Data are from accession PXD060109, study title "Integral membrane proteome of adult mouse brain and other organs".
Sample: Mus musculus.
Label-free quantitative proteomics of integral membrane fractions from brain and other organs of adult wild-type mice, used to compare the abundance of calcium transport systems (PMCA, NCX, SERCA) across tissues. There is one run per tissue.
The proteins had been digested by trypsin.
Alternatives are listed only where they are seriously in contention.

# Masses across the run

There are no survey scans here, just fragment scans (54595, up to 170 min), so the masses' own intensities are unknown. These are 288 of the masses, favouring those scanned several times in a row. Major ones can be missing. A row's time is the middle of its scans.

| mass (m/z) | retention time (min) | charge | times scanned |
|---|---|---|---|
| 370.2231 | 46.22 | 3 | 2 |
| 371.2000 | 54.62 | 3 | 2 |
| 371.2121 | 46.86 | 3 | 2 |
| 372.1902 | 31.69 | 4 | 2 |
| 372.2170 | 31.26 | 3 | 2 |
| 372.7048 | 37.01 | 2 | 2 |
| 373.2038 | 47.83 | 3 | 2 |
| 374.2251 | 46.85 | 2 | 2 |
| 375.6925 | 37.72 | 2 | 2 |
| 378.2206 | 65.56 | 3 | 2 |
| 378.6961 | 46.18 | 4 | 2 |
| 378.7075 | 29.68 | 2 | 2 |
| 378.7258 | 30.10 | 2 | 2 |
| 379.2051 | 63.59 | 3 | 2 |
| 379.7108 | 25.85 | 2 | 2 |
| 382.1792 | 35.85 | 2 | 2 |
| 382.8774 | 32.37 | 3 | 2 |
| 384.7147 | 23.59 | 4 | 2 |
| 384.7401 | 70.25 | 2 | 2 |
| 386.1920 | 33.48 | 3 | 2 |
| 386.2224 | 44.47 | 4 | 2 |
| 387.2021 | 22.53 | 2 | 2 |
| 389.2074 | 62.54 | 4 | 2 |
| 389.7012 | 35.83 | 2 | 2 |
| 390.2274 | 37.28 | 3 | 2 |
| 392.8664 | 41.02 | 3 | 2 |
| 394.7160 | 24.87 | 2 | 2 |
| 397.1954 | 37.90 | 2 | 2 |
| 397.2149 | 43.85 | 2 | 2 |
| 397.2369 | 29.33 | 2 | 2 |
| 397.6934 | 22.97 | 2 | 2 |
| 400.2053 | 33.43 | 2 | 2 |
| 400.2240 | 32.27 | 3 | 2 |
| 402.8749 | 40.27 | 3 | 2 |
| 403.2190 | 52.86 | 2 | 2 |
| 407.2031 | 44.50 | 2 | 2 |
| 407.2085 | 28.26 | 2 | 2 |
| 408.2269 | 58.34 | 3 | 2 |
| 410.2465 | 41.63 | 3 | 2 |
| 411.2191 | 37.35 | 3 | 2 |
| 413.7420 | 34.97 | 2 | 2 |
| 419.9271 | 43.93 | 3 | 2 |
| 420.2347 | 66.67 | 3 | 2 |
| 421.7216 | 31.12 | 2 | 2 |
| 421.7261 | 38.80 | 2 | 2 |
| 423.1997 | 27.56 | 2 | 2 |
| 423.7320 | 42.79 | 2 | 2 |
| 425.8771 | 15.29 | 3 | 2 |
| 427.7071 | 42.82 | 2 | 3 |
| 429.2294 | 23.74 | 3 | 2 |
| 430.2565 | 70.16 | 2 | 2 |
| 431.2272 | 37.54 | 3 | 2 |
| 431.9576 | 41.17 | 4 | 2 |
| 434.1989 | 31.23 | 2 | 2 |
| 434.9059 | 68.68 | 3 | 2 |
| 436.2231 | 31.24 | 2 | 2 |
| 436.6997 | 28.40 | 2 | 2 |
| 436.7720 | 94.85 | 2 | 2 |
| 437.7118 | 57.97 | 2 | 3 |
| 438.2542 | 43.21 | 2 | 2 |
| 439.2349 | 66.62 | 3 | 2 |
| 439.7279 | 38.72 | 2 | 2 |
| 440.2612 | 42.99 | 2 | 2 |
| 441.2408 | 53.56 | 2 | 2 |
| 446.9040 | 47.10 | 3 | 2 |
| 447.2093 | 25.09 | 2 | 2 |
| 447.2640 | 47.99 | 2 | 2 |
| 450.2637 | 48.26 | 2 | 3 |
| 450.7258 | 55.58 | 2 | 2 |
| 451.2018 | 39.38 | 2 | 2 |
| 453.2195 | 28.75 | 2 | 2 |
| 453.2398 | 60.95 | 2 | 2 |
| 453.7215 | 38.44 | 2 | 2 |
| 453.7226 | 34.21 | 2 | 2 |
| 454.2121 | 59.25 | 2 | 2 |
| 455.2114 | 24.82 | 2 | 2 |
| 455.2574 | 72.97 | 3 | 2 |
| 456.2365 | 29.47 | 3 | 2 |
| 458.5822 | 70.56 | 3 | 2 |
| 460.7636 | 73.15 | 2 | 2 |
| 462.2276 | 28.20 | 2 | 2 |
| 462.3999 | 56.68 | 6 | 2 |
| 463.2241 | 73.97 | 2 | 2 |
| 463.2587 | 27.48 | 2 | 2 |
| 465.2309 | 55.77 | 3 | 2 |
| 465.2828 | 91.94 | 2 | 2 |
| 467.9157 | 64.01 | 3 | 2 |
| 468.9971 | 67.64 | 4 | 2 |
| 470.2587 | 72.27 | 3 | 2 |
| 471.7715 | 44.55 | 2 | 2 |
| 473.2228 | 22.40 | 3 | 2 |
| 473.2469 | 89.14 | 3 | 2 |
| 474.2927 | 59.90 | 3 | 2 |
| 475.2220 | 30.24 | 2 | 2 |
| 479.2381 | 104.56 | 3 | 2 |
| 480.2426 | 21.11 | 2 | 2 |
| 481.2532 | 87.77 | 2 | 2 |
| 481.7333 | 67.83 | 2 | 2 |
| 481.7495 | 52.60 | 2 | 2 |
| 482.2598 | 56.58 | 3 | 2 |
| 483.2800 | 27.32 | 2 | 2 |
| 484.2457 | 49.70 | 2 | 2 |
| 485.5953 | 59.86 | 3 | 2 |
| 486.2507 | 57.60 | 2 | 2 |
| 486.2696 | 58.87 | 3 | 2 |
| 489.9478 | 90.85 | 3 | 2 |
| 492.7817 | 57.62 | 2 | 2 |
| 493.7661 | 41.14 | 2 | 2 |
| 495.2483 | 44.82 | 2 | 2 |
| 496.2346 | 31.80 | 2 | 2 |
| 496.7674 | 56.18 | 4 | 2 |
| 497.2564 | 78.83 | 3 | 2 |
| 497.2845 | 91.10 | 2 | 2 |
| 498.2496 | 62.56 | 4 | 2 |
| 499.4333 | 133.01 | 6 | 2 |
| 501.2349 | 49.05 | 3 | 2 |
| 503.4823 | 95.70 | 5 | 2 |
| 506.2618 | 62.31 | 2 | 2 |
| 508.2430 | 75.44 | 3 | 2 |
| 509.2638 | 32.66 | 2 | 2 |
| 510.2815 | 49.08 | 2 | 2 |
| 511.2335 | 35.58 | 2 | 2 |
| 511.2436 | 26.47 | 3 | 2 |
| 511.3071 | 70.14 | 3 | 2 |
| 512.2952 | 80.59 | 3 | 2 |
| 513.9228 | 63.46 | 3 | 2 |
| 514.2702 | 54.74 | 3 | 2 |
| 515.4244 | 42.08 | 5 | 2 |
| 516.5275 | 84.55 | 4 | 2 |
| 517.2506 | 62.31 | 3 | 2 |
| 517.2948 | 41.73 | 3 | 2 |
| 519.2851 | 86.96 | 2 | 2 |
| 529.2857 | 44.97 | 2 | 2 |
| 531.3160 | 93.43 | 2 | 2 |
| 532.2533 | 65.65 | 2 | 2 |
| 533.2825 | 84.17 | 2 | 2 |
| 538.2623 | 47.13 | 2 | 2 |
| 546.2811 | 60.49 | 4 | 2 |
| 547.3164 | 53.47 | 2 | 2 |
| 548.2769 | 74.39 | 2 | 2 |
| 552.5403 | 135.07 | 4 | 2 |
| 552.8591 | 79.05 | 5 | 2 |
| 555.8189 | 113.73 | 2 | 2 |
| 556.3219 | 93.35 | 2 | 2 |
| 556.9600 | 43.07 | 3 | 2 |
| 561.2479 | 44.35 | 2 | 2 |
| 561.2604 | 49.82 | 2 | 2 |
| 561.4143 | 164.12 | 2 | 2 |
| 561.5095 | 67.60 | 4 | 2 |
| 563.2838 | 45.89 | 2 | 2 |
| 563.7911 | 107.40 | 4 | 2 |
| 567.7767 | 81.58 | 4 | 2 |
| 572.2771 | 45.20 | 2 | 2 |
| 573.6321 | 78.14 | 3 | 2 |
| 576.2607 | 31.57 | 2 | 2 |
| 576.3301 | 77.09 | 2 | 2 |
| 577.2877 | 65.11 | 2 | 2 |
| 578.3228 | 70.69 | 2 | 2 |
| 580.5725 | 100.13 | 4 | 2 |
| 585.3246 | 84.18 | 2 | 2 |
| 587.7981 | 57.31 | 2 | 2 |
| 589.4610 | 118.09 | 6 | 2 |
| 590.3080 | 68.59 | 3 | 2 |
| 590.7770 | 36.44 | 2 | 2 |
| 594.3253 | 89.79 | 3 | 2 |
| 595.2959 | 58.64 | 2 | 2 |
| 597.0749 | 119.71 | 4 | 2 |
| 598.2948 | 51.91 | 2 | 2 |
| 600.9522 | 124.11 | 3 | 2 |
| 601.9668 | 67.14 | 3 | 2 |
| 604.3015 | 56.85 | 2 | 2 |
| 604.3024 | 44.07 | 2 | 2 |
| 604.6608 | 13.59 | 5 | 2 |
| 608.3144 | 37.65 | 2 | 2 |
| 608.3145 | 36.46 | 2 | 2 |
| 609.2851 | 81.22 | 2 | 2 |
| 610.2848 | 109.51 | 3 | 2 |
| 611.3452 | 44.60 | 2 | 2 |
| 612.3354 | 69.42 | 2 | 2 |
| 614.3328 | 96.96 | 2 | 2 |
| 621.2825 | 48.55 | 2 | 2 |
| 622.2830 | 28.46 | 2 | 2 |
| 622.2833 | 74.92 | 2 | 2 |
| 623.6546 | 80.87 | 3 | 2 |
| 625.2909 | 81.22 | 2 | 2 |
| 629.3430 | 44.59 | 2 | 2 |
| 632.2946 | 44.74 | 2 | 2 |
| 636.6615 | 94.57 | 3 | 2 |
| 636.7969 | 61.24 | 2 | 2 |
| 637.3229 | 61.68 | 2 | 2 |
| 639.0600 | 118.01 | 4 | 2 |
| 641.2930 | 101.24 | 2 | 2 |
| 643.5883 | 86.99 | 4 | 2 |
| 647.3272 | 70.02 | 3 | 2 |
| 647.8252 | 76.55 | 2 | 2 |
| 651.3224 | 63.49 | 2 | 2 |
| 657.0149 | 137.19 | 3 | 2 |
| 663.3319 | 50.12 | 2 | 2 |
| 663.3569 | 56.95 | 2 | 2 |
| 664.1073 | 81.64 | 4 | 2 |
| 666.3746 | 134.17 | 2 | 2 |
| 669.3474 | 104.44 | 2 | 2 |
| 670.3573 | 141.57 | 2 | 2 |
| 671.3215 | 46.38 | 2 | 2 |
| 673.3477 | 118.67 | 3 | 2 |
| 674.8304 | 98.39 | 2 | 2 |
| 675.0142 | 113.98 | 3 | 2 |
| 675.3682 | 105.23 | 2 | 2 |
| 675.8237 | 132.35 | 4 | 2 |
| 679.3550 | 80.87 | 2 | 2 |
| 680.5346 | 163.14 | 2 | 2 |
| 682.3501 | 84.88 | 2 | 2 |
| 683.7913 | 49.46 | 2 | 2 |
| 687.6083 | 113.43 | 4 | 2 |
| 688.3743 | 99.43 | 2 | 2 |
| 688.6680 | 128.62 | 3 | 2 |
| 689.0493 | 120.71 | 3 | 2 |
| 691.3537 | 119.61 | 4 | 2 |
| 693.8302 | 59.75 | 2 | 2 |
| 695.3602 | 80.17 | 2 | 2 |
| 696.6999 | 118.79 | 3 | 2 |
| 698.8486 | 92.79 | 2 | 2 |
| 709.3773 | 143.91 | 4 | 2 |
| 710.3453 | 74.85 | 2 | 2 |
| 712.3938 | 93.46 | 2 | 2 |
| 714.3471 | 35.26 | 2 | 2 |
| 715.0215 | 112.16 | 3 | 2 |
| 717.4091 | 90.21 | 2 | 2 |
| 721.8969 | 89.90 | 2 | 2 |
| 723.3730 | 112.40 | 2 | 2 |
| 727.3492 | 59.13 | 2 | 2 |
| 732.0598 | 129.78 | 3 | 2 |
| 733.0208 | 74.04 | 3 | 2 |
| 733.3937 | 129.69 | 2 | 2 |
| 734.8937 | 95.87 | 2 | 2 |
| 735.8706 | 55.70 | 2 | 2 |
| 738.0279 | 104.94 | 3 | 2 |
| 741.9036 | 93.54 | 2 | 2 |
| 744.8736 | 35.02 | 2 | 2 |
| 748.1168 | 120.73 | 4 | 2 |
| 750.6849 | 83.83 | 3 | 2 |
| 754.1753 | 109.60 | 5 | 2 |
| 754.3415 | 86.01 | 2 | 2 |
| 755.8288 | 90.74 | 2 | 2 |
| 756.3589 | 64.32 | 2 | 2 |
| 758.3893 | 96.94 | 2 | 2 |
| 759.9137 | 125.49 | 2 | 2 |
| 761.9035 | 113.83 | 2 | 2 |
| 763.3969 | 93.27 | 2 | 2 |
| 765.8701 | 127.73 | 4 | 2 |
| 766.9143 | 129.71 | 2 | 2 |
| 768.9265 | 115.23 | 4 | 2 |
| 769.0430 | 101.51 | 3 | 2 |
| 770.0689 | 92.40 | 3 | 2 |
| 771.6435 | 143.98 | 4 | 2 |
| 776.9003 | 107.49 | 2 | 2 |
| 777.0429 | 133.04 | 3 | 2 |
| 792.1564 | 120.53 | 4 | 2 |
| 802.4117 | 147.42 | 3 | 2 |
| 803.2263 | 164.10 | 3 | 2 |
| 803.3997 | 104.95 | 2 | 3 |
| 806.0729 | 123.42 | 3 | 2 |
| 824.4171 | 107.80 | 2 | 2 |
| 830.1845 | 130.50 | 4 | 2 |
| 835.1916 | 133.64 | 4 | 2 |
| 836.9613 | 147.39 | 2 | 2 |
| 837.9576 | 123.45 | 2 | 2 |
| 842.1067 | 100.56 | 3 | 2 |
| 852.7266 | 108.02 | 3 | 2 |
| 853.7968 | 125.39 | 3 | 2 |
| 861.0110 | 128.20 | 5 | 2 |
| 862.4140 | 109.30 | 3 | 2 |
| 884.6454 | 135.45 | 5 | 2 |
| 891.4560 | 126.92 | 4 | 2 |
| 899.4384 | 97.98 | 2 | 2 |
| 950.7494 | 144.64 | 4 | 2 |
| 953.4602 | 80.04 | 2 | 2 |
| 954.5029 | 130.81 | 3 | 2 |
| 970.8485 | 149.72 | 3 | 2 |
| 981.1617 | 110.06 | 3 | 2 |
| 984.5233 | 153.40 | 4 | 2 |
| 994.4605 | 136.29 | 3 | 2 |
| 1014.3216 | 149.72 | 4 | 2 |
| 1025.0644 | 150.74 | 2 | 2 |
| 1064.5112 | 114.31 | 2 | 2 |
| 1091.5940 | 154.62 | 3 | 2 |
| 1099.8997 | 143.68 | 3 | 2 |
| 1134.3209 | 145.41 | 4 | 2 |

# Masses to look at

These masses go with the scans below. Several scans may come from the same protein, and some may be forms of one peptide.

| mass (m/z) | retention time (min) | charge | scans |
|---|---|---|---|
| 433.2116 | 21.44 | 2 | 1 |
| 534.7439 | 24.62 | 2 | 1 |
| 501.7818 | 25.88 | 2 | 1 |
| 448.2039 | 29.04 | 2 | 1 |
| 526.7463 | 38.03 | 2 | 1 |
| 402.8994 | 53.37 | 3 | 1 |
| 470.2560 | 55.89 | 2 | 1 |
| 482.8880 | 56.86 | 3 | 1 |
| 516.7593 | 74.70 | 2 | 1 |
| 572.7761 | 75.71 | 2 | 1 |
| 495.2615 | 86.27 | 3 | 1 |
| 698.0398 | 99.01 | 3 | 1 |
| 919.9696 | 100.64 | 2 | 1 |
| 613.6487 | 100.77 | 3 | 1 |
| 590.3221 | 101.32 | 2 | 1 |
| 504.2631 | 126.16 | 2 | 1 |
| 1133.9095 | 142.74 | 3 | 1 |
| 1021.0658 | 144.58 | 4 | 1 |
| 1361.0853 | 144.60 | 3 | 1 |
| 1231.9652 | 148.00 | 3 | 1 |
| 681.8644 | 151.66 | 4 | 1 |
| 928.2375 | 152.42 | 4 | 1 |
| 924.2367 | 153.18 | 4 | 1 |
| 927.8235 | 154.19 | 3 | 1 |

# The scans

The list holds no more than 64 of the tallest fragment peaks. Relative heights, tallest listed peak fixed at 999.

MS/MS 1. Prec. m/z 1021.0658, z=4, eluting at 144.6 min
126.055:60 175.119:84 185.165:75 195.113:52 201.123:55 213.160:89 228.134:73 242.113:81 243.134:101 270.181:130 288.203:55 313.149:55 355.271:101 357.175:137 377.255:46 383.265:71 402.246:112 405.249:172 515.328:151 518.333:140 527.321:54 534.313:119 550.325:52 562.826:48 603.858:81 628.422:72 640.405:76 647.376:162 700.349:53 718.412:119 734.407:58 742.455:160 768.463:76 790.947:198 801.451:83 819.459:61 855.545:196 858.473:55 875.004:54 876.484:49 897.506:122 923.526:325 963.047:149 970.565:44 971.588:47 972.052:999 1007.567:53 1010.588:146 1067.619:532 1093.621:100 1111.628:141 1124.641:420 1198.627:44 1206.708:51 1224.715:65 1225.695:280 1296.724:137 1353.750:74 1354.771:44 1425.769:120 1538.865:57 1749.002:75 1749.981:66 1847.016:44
Peak labels: 175.12 y1 +R, 288.20 y2 +L, 402.25 y3 +N, 515.33 y4 +L, 628.42 y5 +I, 742.46 y6 +N, 855.55 y7 +L, 970.57 y8 +D, 1067.62 y9 +P, 534.31 y9²⁺, 1124.64 y10 +G, 562.83 y10²⁺, 1225.70 y11 +T, 1296.72 y12 +A, 1425.77 y13 +E, 1538.87 y14 +L, 1749.00 y16 +PL, 875.00 y16²⁺, 923.53 y17²⁺ +P, 972.05 y18²⁺ +P, 1007.57 y19²⁺ +A, 213.16 b2 +VL, 270.18 b3 +G, 383.27 b4 +I, 527.32 b6 +SG, 640.41 b7 +L, 768.46 b8 +Q, 897.51 b9 +E, 1010.59 b10 +L, 1111.63 b11 +T, 1224.72 b12 +L, 1353.75 b13 +E, 963.05 y18-H2O²⁺, 1093.62 b11-H2O, 1206.71 b12-H2O, 185.17 a2, 355.27 a4, 195.11 int(PP), 201.12 int(IS), 228.13 int(NL), 243.13 int(EL), 357.18 int(LEN), 405.25 int(PPPL), 518.33 int(PPPLL), 550.33 int(PPLLE), 647.38 int(PPPLLE)
Candidates, best first:
1. VLGISGLQELTLENLEVTGTAPPPLLEATGPDLNILNLR: 99%

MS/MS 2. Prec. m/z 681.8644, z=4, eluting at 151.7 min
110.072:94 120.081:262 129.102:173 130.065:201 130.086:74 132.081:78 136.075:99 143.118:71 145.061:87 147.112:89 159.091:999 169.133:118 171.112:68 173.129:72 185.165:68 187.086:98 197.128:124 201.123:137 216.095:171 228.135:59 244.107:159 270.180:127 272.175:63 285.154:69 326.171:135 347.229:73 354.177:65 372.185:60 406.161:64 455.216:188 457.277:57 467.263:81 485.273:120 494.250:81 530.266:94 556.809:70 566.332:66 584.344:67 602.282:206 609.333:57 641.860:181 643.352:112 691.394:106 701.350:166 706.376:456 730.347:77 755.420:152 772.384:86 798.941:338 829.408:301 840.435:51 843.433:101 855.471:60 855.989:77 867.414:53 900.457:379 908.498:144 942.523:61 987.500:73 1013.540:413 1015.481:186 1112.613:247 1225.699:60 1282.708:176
Peak labels: 147.11 y1 +K, 347.23 y3 +TV, 609.33 y5 +FD, 706.38 y6 +P, 843.43 y7 +H, 900.46 y8 +G, 1013.54 y9 +L, 1112.61 y10 +V, 556.81 y10²⁺, 1225.70 y11 +L, 1282.71 y12 +G, 641.86 y12²⁺, 691.39 y13²⁺ +V, 755.42 y15²⁺ +GA, 798.94 y16²⁺ +S, 855.47 y17²⁺ +I, 197.13 b2 +PV, 326.17 b3 +E, 455.22 b4 +E, 602.28 b5 +F, 701.35 b6 +V, 772.38 b7 +A, 829.41 b8 +G, 1015.48 b9 +W, 129.10 y1-H2O, 130.09 y1-NH3, 169.13 a2, 143.12 int(VA-CO), 145.06 int(SG), 171.11 int(VA), 173.13 int(IS-CO), 201.12 int(IS), 228.14 int(VAG), 244.11 int(GW), 270.18 int(VGL), 285.15 int(GAVG), 406.16 int(EEF), 110.07 H immonium, 120.08 F immonium, 159.09 W immonium
Candidates, best first:
1. PVEEFVAGWISGAVGLVLGHPFDTVK: 99%

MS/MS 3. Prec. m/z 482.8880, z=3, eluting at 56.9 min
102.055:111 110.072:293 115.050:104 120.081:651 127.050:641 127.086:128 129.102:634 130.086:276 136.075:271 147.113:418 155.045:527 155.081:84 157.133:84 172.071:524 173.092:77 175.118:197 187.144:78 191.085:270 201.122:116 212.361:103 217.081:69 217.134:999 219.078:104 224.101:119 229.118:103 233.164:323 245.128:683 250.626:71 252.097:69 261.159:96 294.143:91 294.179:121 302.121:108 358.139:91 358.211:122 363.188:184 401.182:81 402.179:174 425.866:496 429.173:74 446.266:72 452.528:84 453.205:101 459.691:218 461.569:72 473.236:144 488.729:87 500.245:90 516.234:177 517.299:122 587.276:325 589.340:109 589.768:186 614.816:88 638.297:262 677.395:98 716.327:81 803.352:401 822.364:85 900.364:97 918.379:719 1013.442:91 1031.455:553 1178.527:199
Peak labels: 147.11 y1 +K, 363.19 y3 +SE, 500.25 y4 +H, 250.63 y4²⁺, 587.28 y5 +S, 294.14 y5²⁺, 716.33 y6 +E, 803.35 y7 +S, 402.18 y7²⁺, 918.38 y8 +D, 459.69 y8²⁺, 1031.46 y9 +L, 516.23 y9²⁺, 1178.53 y10 +F, 589.77 y10²⁺, 638.30 y11²⁺ +P, 425.87 y11³⁺, 172.07 b2 +GN, 129.10 y1-H2O, 130.09 y1-NH3, 173.09 y3-H2O²⁺, 900.36 y8-H2O, 1013.44 y9-H2O, 155.05 b2-NH3, 252.10 b3-NH3, 201.12 int(LD-CO), 217.08 int(SE), 217.13 int(PF-CO), 229.12 int(LD), 233.16 int(FL-CO), 245.13 int(PF), 261.16 int(FL), 358.21 int(PFL), 473.24 int(PFLD), 102.06 E immonium, 110.07 H immonium, 120.08 F immonium
Candidates, best first:
1. GNPFLDSESHSEK: 99%

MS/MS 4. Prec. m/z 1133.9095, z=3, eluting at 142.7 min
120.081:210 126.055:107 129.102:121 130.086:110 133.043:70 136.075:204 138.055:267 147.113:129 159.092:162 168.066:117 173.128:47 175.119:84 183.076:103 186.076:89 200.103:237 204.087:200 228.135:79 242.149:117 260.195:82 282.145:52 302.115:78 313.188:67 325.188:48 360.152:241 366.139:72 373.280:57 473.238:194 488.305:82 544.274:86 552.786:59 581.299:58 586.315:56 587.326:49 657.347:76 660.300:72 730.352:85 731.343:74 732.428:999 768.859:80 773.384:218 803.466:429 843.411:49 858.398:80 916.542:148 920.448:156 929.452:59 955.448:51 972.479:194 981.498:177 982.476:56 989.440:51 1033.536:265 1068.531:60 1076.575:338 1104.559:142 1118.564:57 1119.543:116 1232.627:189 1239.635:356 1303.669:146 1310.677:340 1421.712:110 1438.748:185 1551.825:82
Peak labels: 147.11 y1 +K, 260.20 y2 +I, 373.28 y3 +L, 488.31 y4 +D, 732.43 y6 +PF, 803.47 y7 +A, 916.54 y8 +L, 1076.58 y9 +C(cam), 1239.64 y10 +Y, 1310.68 y11 +A, 1438.75 y12 +Q, 1551.83 y13 +L, 200.10 b2 +AQ, 972.48 b9, 1119.54 b10 +F, 1232.63 b11 +I, 1303.67 b12 +A, 129.10 y1-H2O, 130.09 y1-NH3, 1421.71 y12-NH3, 183.08 b2-NH3, 955.45 b9-NH3, 228.14 int(NI), 242.15 int(LQ), 282.15 int(PPS), 313.19 int(LQA), 360.15 int(PFD), 473.24 int(PFDL), 660.30 int(PPSYTN), 120.08 F immonium, 133.04 C(cam) immonium, 136.08 Y immonium
Candidates, best first:
1. AQPPSYTNIFIAGC(cam)TGGLLQAYC(cam)LAPFDLIK: 99%

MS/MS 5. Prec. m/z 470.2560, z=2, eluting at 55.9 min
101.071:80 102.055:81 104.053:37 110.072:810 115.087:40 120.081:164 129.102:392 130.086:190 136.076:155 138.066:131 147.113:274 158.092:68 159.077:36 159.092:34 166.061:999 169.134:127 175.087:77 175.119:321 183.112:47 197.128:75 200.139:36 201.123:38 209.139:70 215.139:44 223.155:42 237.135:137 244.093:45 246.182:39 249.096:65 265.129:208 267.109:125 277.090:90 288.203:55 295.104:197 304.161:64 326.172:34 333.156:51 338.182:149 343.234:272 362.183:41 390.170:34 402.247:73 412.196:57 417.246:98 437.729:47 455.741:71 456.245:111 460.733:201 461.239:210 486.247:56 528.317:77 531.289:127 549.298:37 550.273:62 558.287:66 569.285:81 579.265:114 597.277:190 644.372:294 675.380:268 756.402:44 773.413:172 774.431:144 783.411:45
Peak labels: 147.11 y1 +K, 246.18 y2 +V, 343.23 y3 +P, 528.32 y5 +GQ, 675.38 y6 +F, 166.06 b1 +(fo)-H, 265.13 b2 +V, 412.20 b3 +F, 597.28 b5 +GQ, 129.10 y1-H2O, 130.09 y1-NH3, 579.27 b5-H2O, 138.07 a1, 237.14 a2, 569.29 a5, 169.13 int(PV-CO), 197.13 int(PV), 333.16 int(FGQ), 101.07 Q immonium, 110.07 H immonium, 120.08 F immonium
Candidates, best first:
1. (fo)-HVFGQPVK: 85%
2. something else: 15%

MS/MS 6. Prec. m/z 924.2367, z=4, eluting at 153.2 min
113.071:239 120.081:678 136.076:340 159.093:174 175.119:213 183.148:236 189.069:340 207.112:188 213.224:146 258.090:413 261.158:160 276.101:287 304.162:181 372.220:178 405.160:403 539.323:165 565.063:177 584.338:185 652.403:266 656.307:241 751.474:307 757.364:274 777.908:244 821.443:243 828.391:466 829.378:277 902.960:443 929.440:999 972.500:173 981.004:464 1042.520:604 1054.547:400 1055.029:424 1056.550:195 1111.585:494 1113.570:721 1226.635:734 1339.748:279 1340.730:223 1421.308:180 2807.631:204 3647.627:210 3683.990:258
Peak labels: 175.12 y1 +R, 304.16 y2 +E, 656.31 y5 +SHQ, 757.36 y6 +T, 828.39 y7 +A, 929.44 y8 +T, 1042.52 y9 +L, 1113.57 y10 +A, 1226.64 y11 +L, 1339.75 y12 +L, 777.91 y14²⁺ +NT, 821.44 y15²⁺ +S, 902.96 y16²⁺ +Y, 981.00 y18²⁺ +GV, 1054.55 y19²⁺ +F, 189.07 b2 +GM, 276.10 b3 +S, 972.50 y18-NH3²⁺, 258.09 b3-H2O, 405.16 b4-H2O, 1056.55 b11-H2O, 261.16 int(LF), 120.08 F immonium, 136.08 Y immonium
Candidates, best first:
1. GMSFPIASVALVNSVLFGVYSNTLLALTATSHQER: 99%

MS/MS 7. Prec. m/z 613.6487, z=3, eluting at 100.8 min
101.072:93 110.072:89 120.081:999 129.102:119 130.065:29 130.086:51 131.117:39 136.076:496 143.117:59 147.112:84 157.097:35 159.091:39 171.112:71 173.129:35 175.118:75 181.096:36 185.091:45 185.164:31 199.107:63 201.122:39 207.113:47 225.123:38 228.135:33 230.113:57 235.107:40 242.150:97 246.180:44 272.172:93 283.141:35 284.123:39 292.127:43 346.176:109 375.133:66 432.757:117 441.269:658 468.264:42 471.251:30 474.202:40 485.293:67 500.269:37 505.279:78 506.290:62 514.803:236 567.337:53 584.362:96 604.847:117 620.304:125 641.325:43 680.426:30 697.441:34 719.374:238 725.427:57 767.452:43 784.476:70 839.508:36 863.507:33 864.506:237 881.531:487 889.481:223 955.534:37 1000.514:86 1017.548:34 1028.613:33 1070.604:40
Peak labels: 147.11 y1 +K, 246.18 y2 +V, 173.13 y3²⁺ +V, 505.28 y4 +C(cam), 620.30 y5 +D, 719.37 y6 +V, 889.48 y8 +GI, 1017.55 y9 +Q, 641.33 y11²⁺ +TY, 242.15 b2 +LQ, 471.25 b4 +TQ, 129.10 y1-H2O, 130.09 y1-NH3, 1000.51 y9-NH3, 500.27 y9-H2O²⁺, 225.12 b2-NH3, 375.13 int(VDC(cam)), 474.20 int(VDC(cam)V), 101.07 Q immonium, 136.08 Y immonium
Candidates, best first:
1. LQTQSTYQGIVDC(cam)VVK: 99%

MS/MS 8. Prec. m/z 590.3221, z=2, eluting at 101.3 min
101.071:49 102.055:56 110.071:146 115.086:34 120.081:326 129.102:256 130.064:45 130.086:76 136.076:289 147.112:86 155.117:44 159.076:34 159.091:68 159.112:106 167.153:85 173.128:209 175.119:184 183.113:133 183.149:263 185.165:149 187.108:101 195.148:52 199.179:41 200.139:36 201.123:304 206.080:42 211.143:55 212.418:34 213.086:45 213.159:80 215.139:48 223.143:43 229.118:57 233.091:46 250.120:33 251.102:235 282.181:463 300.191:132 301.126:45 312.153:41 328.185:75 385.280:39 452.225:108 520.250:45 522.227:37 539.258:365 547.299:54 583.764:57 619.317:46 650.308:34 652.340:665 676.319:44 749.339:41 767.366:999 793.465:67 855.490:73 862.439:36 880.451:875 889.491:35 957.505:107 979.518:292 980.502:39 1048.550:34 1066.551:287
Peak labels: 175.12 y1 +R, 452.23 y3 +YN, 539.26 y4 +S, 652.34 y5 +L, 767.37 y6 +D, 880.45 y7 +L, 979.52 y8 +V, 1066.55 y9 +S, 201.12 b2 +LS, 300.19 b3 +V, 522.23 y4-NH3, 862.44 y7-H2O, 1048.55 y9-H2O, 183.11 b2-H2O, 282.18 b3-H2O, 173.13 a2, 159.11 int(SV-CO), 185.17 int(VL-CO), 187.11 int(SV), 213.16 int(VL), 229.12 int(LD), 233.09 int(SY-H2O), 251.10 int(SY), 328.19 int(VLD), 136.08 Y immonium
Candidates, best first:
1. LSVLDLSYNR: 99%

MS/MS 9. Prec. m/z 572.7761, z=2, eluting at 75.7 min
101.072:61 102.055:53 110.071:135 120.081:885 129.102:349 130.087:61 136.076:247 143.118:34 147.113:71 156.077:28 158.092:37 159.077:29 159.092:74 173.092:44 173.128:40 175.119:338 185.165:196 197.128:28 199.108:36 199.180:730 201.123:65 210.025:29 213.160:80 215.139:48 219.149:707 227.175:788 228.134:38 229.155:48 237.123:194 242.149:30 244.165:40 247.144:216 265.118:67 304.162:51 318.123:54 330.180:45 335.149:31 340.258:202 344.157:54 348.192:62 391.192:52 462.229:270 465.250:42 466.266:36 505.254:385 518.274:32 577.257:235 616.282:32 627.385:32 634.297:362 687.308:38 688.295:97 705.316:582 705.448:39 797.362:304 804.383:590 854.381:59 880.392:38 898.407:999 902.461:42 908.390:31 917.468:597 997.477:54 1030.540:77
Peak labels: 175.12 y1 +R, 335.15 y2 +C(cam), 505.25 y4 +GL, 634.30 y5 +E, 797.36 y6 +Y, 898.41 y7 +T, 997.48 y8 +V, 247.14 b2 +FV, 348.19 b3 +T, 158.09 y1-NH3, 318.12 y2-NH3, 616.28 y5-H2O, 880.39 y7-H2O, 330.18 b3-H2O, 219.15 a2, 173.13 int(VT-CO), 201.12 int(VT), 237.12 int(TY-CO), 265.12 int(TY), 102.06 E immonium, 120.08 F immonium, 136.08 Y immonium
Candidates, best first:
1. FVTYEGLC(cam)R: 99%

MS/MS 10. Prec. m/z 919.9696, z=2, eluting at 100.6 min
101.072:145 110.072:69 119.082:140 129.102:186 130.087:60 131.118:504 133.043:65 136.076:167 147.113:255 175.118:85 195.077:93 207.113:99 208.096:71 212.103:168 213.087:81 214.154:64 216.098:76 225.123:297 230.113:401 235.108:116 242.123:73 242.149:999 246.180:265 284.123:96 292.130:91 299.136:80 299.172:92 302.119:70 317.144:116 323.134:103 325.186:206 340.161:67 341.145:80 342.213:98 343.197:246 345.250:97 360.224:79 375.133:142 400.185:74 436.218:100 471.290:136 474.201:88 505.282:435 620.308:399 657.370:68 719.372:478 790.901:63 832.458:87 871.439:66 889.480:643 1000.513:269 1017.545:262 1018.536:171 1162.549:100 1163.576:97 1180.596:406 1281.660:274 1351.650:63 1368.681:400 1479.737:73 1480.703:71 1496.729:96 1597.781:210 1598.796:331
The same neutral mass as scan 7, at another charge and at about the same time. Recurring here: scan 7's b2, y1, y2, y4, y5, y6, y8 and y9.
Peak labels: 147.11 y1 +K, 246.18 y2 +V, 345.25 y3 +V, 505.28 y4 +C(cam), 620.31 y5 +D, 719.37 y6 +V, 832.46 y7 +I, 889.48 y8 +G, 1017.55 y9 +Q, 1180.60 y10 +Y, 1281.66 y11 +T, 1368.68 y12 +S, 1496.73 y13 +Q, 1597.78 y14 +T, 242.15 b2 +LQ, 343.20 b3 +T, 129.10 y1-H2O, 130.09 y1-NH3, 1000.51 y9-NH3, 1163.58 y10-NH3, 1351.65 y12-NH3, 1479.74 y13-NH3, 225.12 b2-NH3, 325.19 b3-H2O, 214.15 a2, 212.10 int(QT-H2O), 216.10 int(QS), 230.11 int(QT), 292.13 int(YQ), 299.14 int(TQS-H2O), 299.17 int(QGI), 317.14 int(TQS), 375.13 int(VDC(cam)), 474.20 int(VDC(cam)V), 101.07 Q immonium, 133.04 C(cam) immonium, 136.08 Y immonium, 1598.80 y14+i
Candidates, best first:
1. LQTQSTYQGIVDC(cam)VVK: 99%

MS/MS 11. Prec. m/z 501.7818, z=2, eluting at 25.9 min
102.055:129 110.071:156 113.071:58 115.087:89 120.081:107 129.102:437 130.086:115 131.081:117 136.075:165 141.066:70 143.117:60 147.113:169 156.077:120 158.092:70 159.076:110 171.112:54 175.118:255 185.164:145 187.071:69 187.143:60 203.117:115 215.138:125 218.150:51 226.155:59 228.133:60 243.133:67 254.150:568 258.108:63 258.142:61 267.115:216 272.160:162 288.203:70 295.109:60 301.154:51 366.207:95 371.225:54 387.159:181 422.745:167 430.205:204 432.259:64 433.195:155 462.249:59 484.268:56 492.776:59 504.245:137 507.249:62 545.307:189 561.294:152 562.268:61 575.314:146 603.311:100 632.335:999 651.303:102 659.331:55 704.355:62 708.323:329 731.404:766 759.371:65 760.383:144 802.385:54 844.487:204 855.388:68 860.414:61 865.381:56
Peak labels: 147.11 y1 +K, 432.26 y3 +RE, 561.29 y4 +E, 632.34 y5 +A, 731.40 y6 +V, 366.21 y6²⁺, 844.49 y7 +L, 422.75 y7²⁺, 159.08 b2 +GT, 272.16 b3 +L, 371.23 b4 +V, 129.10 y1-H2O, 130.09 y1-NH3, 258.14 y2-H2O, 141.07 b2-H2O, 254.15 b3-H2O, 131.08 a2, 492.78 p-H2O²⁺, 143.12 int(VA-CO), 171.11 int(VA), 187.14 int(TL-CO), 215.14 int(TL), 102.06 E immonium
Candidates, best first:
1. GTLVAEREK: 99%

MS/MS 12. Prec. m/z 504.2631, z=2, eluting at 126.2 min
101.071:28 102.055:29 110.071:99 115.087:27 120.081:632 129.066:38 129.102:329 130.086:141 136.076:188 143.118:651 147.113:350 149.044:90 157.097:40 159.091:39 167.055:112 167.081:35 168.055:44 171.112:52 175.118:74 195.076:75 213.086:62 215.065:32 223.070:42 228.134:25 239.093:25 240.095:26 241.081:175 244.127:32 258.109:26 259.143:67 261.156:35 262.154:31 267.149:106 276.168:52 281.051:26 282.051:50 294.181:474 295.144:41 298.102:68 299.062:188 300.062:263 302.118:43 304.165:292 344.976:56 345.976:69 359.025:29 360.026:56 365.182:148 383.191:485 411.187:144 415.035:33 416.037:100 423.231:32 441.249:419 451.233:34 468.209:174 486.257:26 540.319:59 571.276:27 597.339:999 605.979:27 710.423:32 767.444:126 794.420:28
Peak labels: 147.11 y1 +K, 294.18 y2 +F, 441.25 y3 +F, 540.32 y4 +V, 597.34 y5 +G, 710.42 y6 +I, 767.44 y7 +G, 241.08 b2 +(pyro)-QE, 298.10 b3 +G, 411.19 b4 +I, 468.21 b5 +G, 129.10 y1-H2O, 130.09 y1-NH3, 276.17 y2-H2O, 223.07 b2-H2O, 213.09 a2, 383.19 a4, 143.12 int(GI-CO), 157.10 int(GV), 171.11 int(GI), 228.13 int(GIG), 267.15 int(FF-CO), 295.14 int(FF), 304.17 int(GVF), 451.23 int(GVFF), 101.07 Q immonium, 102.06 E immonium, 120.08 F immonium
Candidates, best first:
1. (pyro)-QEGIGVFFK: 99%

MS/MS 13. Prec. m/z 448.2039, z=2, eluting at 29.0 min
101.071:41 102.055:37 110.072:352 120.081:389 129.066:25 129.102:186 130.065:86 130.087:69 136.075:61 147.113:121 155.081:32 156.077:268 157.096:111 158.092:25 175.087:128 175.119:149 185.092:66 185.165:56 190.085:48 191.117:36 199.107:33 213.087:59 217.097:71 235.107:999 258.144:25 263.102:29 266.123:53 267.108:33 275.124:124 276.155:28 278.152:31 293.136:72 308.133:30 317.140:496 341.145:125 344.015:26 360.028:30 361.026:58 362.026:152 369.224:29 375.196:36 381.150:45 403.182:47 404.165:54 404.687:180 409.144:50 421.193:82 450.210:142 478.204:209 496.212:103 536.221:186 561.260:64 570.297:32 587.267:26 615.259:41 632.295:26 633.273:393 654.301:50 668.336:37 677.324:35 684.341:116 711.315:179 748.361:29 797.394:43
Peak labels: 147.11 y1 +K, 278.15 y2 +M, 711.32 y7, 404.69 y8²⁺ +P, 185.09 b2 +SP, 129.10 y1-H2O, 130.09 y1-NH3, 157.10 a2
Candidates, best first:
1. SPGGSTMMK: 90%

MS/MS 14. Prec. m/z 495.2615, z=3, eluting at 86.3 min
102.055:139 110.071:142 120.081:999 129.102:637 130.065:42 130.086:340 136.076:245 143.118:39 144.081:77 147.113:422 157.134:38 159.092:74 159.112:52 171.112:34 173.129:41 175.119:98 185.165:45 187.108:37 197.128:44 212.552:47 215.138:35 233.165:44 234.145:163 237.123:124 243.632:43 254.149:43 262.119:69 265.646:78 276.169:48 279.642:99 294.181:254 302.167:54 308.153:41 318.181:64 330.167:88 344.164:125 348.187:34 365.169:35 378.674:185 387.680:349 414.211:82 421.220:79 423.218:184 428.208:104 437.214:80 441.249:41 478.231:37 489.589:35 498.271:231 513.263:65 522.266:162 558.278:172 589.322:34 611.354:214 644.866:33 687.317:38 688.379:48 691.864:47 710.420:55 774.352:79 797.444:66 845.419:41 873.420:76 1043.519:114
Peak labels: 147.11 y1 +K, 294.18 y2 +F, 441.25 y3 +F, 498.27 y4 +G, 611.35 y5 +L, 710.42 y6 +V, 691.86 y11²⁺, 421.22 b3 +TYR, 558.28 b4 +H, 279.64 b4²⁺, 687.32 b5 +E, 344.16 b5²⁺, 774.35 b6 +S, 387.68 b6²⁺, 873.42 b7 +V, 437.21 b7²⁺, 1043.52 b9 +LG, 522.27 b9²⁺, 129.10 y1-H2O, 130.09 y1-NH3, 276.17 y2-H2O, 378.67 b6-H2O²⁺, 428.21 b7-H2O²⁺, 513.26 b9-H2O²⁺, 237.12 a2, 489.59 p-NH3³⁺, 143.12 int(LG-CO), 159.11 int(SV-CO), 171.11 int(LG), 187.11 int(SV), 318.18 int(LGF), 102.06 E immonium, 110.07 H immonium, 120.08 F immonium, 136.08 Y immonium
Candidates, best first:
1. TYRHESVLGFFK: 99%

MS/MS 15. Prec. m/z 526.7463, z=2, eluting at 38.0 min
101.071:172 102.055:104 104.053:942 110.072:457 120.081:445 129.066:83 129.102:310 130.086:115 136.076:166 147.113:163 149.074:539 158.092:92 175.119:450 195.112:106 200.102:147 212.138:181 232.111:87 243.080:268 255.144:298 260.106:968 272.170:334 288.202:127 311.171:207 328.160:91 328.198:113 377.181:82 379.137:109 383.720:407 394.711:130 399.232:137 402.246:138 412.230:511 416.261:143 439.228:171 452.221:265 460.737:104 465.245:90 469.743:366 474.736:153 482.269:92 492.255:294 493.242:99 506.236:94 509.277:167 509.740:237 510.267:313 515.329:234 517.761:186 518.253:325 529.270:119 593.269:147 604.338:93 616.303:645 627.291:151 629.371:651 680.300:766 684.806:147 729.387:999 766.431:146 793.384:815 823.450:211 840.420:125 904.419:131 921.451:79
Peak labels: 175.12 y1 +R, 272.17 y2 +P, 506.24 y4 +SM(ox), 593.27 y5 +S, 680.30 y6 +S, 793.38 y7 +I, 921.45 y8 +Q, 260.11 b2 +MQ, 158.09 y1-NH3, 255.14 y2-NH3, 529.27 y5-CH4SO, 616.30 y6-CH4SO, 729.39 y7-CH4SO, 904.42 y8-NH3, 452.22 y8-H2O²⁺, 243.08 b2-NH3, 232.11 a2, 101.07 Q immonium, 104.05 M immonium
Candidates, best first:
1. MQISSSM(ox)PR: 99%

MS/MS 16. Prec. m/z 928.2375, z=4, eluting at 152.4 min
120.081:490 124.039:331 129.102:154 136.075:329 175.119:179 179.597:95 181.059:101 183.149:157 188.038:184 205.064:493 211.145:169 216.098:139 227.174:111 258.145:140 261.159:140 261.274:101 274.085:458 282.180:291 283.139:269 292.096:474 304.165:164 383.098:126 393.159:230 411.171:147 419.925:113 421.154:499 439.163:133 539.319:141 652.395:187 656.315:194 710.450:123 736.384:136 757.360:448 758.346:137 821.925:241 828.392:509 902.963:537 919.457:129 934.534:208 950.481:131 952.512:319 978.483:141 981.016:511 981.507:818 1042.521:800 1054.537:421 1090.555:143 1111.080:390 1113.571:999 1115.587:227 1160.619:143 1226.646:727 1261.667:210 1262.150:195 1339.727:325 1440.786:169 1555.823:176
Against scan 6, this peptide measures about 16.00 Da heavier. Recurring here: scan 6's y7, y9, y10, y11, y12, y16²⁺, y18²⁺ and y19²⁺. Shifted by that mass: that scan's b3 to 292.10.
Peak labels: 175.12 y1 +R, 304.17 y2 +E, 656.32 y5 +SHQ, 757.36 y6 +T, 828.39 y7 +A, 1042.52 y9 +LT, 1113.57 y10 +A, 1226.65 y11 +L, 1339.73 y12 +L, 1440.79 y13 +T, 902.96 y16²⁺ +YSN, 952.51 y17²⁺ +V, 981.02 y18²⁺ +G, 1054.54 y19²⁺ +F, 1111.08 y20²⁺ +L, 1160.62 y21²⁺ +V, 205.06 b2 +GM(ox), 292.10 b3 +S, 439.16 b4 +F, 1090.56 b11, 274.09 b3-H2O, 421.15 b4-H2O, 411.17 a4, 183.15 int(PI-CO), 211.15 int(PI), 216.10 int(NT), 227.17 int(LL), 258.15 int(ASV), 261.16 int(LF), 282.18 int(PIA), 539.32 int(PIASVA), 120.08 F immonium, 136.08 Y immonium
Candidates, best first:
1. GM(ox)SFPIASVALVNSVLFGVYSNTLLALTATSHQER: 99%

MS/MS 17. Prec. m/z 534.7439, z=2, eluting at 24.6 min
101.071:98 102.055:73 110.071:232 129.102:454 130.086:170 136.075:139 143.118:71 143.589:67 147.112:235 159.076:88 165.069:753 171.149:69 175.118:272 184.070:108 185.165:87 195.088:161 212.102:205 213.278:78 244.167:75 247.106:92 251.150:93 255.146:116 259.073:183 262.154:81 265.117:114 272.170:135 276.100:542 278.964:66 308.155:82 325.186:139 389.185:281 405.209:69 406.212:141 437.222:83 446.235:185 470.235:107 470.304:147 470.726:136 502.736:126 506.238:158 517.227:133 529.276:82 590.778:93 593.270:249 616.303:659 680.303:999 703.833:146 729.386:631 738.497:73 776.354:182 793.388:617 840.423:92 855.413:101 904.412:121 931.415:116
Relative to scan 15, the neutral mass is about 16.00 Da heavier. The peaks in common include that scan's y1, y2, y4, y5, y6 and y7. Shifted by that mass: scan 15's b2 to 276.10.
Peak labels: 175.12 y1 +R, 272.17 y2 +P, 506.24 y4 +SM(ox), 593.27 y5 +S, 680.30 y6 +S, 793.39 y7 +I, 276.10 b2 +M(ox)Q, 389.19 b3 +I, 255.15 y2-NH3, 529.28 y5-CH4SO, 616.30 y6-CH4SO, 729.39 y7-CH4SO, 776.35 y7-NH3, 904.41 y8-NH3, 212.10 b2-CH4SO, 259.07 b2-NH3, 325.19 b3-CH4SO, 101.07 Q immonium
Candidates, best first:
1. M(ox)QISSSM(ox)PR: 99%

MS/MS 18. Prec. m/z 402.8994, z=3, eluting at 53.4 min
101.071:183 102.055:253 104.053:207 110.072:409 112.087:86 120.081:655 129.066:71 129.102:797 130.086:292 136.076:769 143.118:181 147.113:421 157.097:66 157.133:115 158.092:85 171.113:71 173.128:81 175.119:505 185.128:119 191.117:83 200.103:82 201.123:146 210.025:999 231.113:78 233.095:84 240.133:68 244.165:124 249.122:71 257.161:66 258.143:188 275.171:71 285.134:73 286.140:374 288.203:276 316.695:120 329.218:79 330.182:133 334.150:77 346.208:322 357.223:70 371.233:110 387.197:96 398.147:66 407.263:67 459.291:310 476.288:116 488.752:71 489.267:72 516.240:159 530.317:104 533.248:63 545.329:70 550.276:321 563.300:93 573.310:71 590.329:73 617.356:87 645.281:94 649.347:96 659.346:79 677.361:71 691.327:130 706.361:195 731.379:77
Peak labels: 147.11 y1 +K, 275.17 y2 +Q, 346.21 y3 +A, 459.29 y4 +L, 617.36 y6 +SA, 329.22 b3 +KVT, 476.29 b4 +F, 590.33 b5 +N, 677.36 b6 +S, 129.10 y1-H2O, 130.09 y1-NH3, 257.16 y2-H2O, 258.14 y2-NH3, 659.35 b6-H2O, 330.18 b6-H2O²⁺, 101.07 Q immonium, 120.08 F immonium
Candidates, best first:
1. KVTFNSALAQK: 99%

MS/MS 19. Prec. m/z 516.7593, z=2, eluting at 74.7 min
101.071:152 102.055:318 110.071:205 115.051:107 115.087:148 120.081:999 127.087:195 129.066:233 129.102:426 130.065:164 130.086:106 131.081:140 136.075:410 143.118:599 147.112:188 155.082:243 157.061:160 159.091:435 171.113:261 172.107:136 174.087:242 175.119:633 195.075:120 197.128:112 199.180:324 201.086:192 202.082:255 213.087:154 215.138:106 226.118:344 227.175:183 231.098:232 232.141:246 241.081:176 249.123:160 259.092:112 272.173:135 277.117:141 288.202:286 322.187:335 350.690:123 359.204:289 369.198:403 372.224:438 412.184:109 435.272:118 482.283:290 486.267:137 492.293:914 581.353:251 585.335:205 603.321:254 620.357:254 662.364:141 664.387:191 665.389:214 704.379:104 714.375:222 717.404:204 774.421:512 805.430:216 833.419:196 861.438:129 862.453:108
Peak labels: 175.12 y1 +R, 322.19 y2 +F, 435.27 y3 +L, 492.29 y4 +G, 620.36 y5 +Q, 717.40 y6 +P, 359.20 y6²⁺, 774.42 y7 +G, 259.09 b2 +EE, 603.32 y5-NH3, 350.69 y6-NH3²⁺, 241.08 b2-H2O, 102.06 a1, 231.10 a2, 412.18 int(EGPQ), 101.07 Q immonium, 120.08 F immonium
Candidates, best first:
1. EEGPQGLFR: 99%

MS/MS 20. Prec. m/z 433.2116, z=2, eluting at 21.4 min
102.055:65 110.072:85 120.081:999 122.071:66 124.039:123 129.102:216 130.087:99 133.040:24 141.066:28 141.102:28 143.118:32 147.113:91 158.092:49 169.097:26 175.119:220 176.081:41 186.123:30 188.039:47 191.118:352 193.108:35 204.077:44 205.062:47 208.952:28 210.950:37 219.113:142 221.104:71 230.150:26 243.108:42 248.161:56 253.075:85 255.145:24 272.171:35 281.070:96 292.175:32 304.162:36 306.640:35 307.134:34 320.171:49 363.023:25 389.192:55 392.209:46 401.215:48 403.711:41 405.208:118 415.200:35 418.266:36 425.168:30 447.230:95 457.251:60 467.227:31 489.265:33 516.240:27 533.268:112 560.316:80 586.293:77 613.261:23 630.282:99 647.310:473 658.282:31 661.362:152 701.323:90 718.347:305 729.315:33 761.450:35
Peak labels: 175.12 y1 +R, 447.23 y4 +NSA, 560.32 y5 +L, 661.36 y6 +T, 205.06 b2 +GM(ox), 158.09 y1-NH3, 141.07 b2-CH4SO, 401.22 p-CH4SO²⁺
Candidates, best first:
1. GM(ox)TLNSAR: 90%

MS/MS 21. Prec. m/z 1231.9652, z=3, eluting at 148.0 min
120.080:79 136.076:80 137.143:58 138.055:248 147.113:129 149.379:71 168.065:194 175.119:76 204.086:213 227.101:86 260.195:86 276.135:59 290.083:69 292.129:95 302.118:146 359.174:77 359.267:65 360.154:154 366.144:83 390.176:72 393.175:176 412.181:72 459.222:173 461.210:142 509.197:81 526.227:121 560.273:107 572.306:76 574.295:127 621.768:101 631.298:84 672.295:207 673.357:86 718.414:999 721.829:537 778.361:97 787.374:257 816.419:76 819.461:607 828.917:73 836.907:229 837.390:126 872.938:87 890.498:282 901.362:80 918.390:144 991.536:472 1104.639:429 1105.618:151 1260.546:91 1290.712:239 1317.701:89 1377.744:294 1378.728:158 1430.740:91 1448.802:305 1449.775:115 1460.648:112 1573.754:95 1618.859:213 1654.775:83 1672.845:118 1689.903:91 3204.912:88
Peak labels: 147.11 y1 +K, 260.20 y2 +I, 359.27 y3 +V, 718.41 y6 +PFD, 819.46 y7 +T, 890.50 y8 +A, 991.54 y9 +T, 1104.64 y10 +I, 1290.71 y11 +W, 1377.74 y12 +S, 1448.80 y13 +A, 1618.86 y15 +GI, 1689.90 y16 +A, 292.13 b2 +QY, 393.18 b3 +T, 918.39 b8, 1260.55 b12, 1460.65 b14 +TV, 1573.75 b15 +L, 1672.85 b16 +V, 1430.74 y13-H2O, 901.36 b8-NH3, 1654.78 b16-H2O, 227.10 int(PE), 276.14 int(GFA), 360.15 int(PFD), 412.18 int(PEGQ), 459.22 int(PFDV), 526.23 int(PEGQN), 572.31 int(PFDVI), 120.08 F immonium, 136.08 Y immonium
Candidates, best first:
1. QYTPEGQNPSSATVLVAGGFAGIASWITATPFDVIK: 99%

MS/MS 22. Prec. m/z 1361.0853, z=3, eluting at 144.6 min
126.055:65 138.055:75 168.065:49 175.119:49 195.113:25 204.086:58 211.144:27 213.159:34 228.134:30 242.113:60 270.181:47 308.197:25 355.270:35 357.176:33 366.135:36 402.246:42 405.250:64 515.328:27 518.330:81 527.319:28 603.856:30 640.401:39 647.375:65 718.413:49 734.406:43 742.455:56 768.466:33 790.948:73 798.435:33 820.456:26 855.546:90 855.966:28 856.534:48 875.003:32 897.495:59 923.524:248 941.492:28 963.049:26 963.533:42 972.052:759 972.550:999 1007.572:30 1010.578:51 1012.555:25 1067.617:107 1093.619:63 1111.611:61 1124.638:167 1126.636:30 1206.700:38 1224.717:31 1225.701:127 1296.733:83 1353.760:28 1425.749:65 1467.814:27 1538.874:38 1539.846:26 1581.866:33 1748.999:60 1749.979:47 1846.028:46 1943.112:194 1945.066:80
Same neutral mass as scan 1, at another charge and at about the same time. Recurring here: scan 1's y12, y13, y14, y16, y16²⁺, y17²⁺, y18²⁺ and y19²⁺.
Peak labels: 175.12 y1 +R, 402.25 y3 +NL, 515.33 y4 +L, 742.46 y6 +NI, 855.55 y7 +L, 1067.62 y9 +PD, 1124.64 y10 +G, 1225.70 y11 +T, 1296.73 y12 +A, 1425.75 y13 +E, 1538.87 y14 +L, 1749.00 y16 +PL, 875.00 y16²⁺, 1846.03 y17 +P, 923.52 y17²⁺, 1943.11 y18 +P, 972.05 y18²⁺, 1007.57 y19²⁺ +A, 213.16 b2 +VL, 270.18 b3 +G, 527.32 b6 +ISG, 640.40 b7 +L, 768.47 b8 +Q, 897.50 b9 +E, 1010.58 b10 +L, 1224.72 b12 +TL, 1353.76 b13 +E, 1467.81 b14 +N, 963.05 y18-H2O²⁺, 963.53 y18-NH3²⁺, 1093.62 b11-H2O, 1206.70 b12-H2O, 195.11 int(PP), 211.14 int(PL), 228.13 int(NL), 308.20 int(PPL), 357.18 int(LEN), 405.25 int(PPPL), 518.33 int(PPPLL), 647.38 int(PPPLLE), 972.55 y18²⁺+i
Candidates, best first:
1. VLGISGLQELTLENLEVTGTAPPPLLEATGPDLNILNLR: 99%

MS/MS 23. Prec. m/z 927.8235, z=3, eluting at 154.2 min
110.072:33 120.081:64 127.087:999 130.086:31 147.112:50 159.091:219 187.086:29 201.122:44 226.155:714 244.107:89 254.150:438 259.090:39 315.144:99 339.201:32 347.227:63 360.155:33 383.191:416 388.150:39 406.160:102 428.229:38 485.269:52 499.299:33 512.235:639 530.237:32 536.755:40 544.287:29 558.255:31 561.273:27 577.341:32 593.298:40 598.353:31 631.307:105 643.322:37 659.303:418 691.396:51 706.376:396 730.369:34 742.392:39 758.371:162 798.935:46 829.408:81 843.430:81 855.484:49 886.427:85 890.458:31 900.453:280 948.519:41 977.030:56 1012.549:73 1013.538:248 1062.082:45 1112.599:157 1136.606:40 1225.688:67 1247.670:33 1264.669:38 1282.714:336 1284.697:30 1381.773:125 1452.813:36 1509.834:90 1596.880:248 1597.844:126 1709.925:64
Compared with scan 2, the neutral mass is about 57.02 Da heavier. Recurring here: that scan's y8, y9, y10, y11, y12, y13²⁺, y16²⁺ and y17²⁺. Shifted by that mass: that scan's b2 to 254.15, b3 to 383.19, b4 to 512.24, b5 to 659.30, b6 to 758.37.
Peak labels: 147.11 y1 +K, 347.23 y3 +TV, 706.38 y6 +PFD, 843.43 y7 +H, 900.45 y8 +G, 1013.54 y9 +L, 1112.60 y10 +V, 1225.69 y11 +L, 1282.71 y12 +G, 1381.77 y13 +V, 691.40 y13²⁺, 1452.81 y14 +A, 1509.83 y15 +G, 1596.88 y16 +S, 798.94 y16²⁺, 855.48 y17²⁺ +I, 948.52 y18²⁺ +W, 977.03 y19²⁺ +G, 1012.55 y20²⁺ +A, 1062.08 y21²⁺ +V, 1264.67 y24²⁺ +EEF, 254.15 b2 +(cam)-PV, 383.19 b3 +E, 512.24 b4 +E, 659.30 b5 +F, 758.37 b6 +V, 829.41 b7 +A, 886.43 b8 +G, 130.09 y1-NH3, 127.09 a1, 226.16 a2, 631.31 a5, 201.12 int(IS), 244.11 int(GW), 259.09 int(EE), 315.14 int(AGW), 360.16 int(PFD), 388.15 int(EEF-H2O), 406.16 int(EEF), 428.23 int(AGWI), 110.07 H immonium, 120.08 F immonium, 159.09 W immonium
Candidates, best first:
1. (cam)-PVEEFVAGWISGAVGLVLGHPFDTVK: 75%
2. something else: 25%

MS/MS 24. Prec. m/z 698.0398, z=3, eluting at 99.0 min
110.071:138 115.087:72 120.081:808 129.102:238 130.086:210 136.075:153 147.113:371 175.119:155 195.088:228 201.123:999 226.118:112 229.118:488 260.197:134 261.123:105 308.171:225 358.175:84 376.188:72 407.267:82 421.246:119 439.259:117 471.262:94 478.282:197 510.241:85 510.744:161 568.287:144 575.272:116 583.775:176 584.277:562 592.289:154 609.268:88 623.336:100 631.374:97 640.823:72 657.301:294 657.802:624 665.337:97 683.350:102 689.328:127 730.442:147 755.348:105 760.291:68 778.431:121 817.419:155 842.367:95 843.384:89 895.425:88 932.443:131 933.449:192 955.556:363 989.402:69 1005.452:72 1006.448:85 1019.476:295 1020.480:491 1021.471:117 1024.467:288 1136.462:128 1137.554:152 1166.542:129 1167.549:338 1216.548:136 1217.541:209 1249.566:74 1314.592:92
Peak labels: 147.11 y1 +K, 260.20 y2 +L, 631.37 y6, 730.44 y7 +V, 955.56 y9 +PQ, 478.28 y9²⁺, 229.12 b2 +LD, 683.35 b6, 895.43 b8 +PD, 1024.47 b9 +E, 1137.55 b10 +L, 129.10 y1-H2O, 130.09 y1-NH3, 421.25 y8-NH3²⁺, 665.34 b6-H2O, 201.12 a2
Candidates, best first:
1. LDRNPSPDELPQVGNLSLK: 99%
Probably co-isolated: GHIPYPLPPNYSYGLC(cam)SR (3+), giving 175.12 y1, 195.09 b2, 308.17 b3, 568.29 b5, 592.29 y5, 755.35 y6, 1216.55 y10

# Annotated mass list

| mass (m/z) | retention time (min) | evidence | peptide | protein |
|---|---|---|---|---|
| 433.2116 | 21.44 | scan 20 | GM(ox)TLNSAR | Slc25a45 |
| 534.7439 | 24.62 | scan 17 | M(ox)QISSSM(ox)PR | Slc25a45 |
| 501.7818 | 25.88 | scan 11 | GTLVAEREK | Coro1b |
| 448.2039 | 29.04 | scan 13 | SPGGSTMMK | Palm |
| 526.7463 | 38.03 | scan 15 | MQISSSM(ox)PR | Slc25a45 |
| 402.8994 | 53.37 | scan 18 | KVTFNSALAQK | Itm2b |
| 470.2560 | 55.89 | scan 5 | (fo)-HVFGQPVK | Coro1b |
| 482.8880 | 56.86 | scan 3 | GNPFLDSESHSEK | Cd14 |
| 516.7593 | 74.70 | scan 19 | EEGPQGLFR | Slc25a45 |
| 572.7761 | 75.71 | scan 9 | FVTYEGLC(cam)R | Slc25a45 |
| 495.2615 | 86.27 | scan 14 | TYRHESVLGFFK | Slc25a45 |
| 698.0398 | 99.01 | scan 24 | LDRNPSPDELPQVGNLSLK | Cd14 |
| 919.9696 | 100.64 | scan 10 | LQTQSTYQGIVDC(cam)VVK | Slc25a45 |
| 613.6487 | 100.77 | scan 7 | LQTQSTYQGIVDC(cam)VVK | Slc25a45 |
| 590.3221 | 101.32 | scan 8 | LSVLDLSYNR | Cd14 |
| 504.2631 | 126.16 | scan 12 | (pyro)-QEGIGVFFK | Slc25a45 |
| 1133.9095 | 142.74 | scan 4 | AQPPSYTNIFIAGC(cam)TGGLLQAYC(cam)LAPFDLIK | Slc25a45 |
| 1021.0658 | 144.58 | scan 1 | VLGISGLQELTLENLEVTGTAPPPLLEATGPDLNILNLR | Cd14 |
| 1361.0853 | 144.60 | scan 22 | VLGISGLQELTLENLEVTGTAPPPLLEATGPDLNILNLR | Cd14 |
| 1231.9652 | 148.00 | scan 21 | QYTPEGQNPSSATVLVAGGFAGIASWITATPFDVIK | Slc25a45 |
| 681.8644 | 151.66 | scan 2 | PVEEFVAGWISGAVGLVLGHPFDTVK | Slc25a45 |
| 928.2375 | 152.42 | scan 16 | GM(ox)SFPIASVALVNSVLFGVYSNTLLALTATSHQER | Slc25a45 |
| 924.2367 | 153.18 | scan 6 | GMSFPIASVALVNSVLFGVYSNTLLALTATSHQER | Slc25a45 |
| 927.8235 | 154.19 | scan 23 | (cam)-PVEEFVAGWISGAVGLVLGHPFDTVK (uncertain) | Slc25a45, if the peptide is right |

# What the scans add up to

- Scans 1, 3, 8, 22 and 24: 4 peptides of Monocyte differentiation antigen CD14 (Cd14, P10810). These scans cover residues 108-146 and 293-334 of its 366 residues.
- Scans 2, 4, 6, 7, 9, 10, 12, 14, 15, 16, 17, 19, 20 and 21: 11 peptides of Solute carrier family 25 member 45 (Slc25a45, Q8CFJ7). These scans cover residues 2-27, 30-92, 94-124, 135-143, 157-165, 182-226 and 252-268 of its 288 residues. Scan 23 may belong here too.
- Scans 5 and 11: 2 peptides of Coronin-1B (Coro1b, Q9WUM3). These scans cover residues 14-21 and 208-216 of its 484 residues.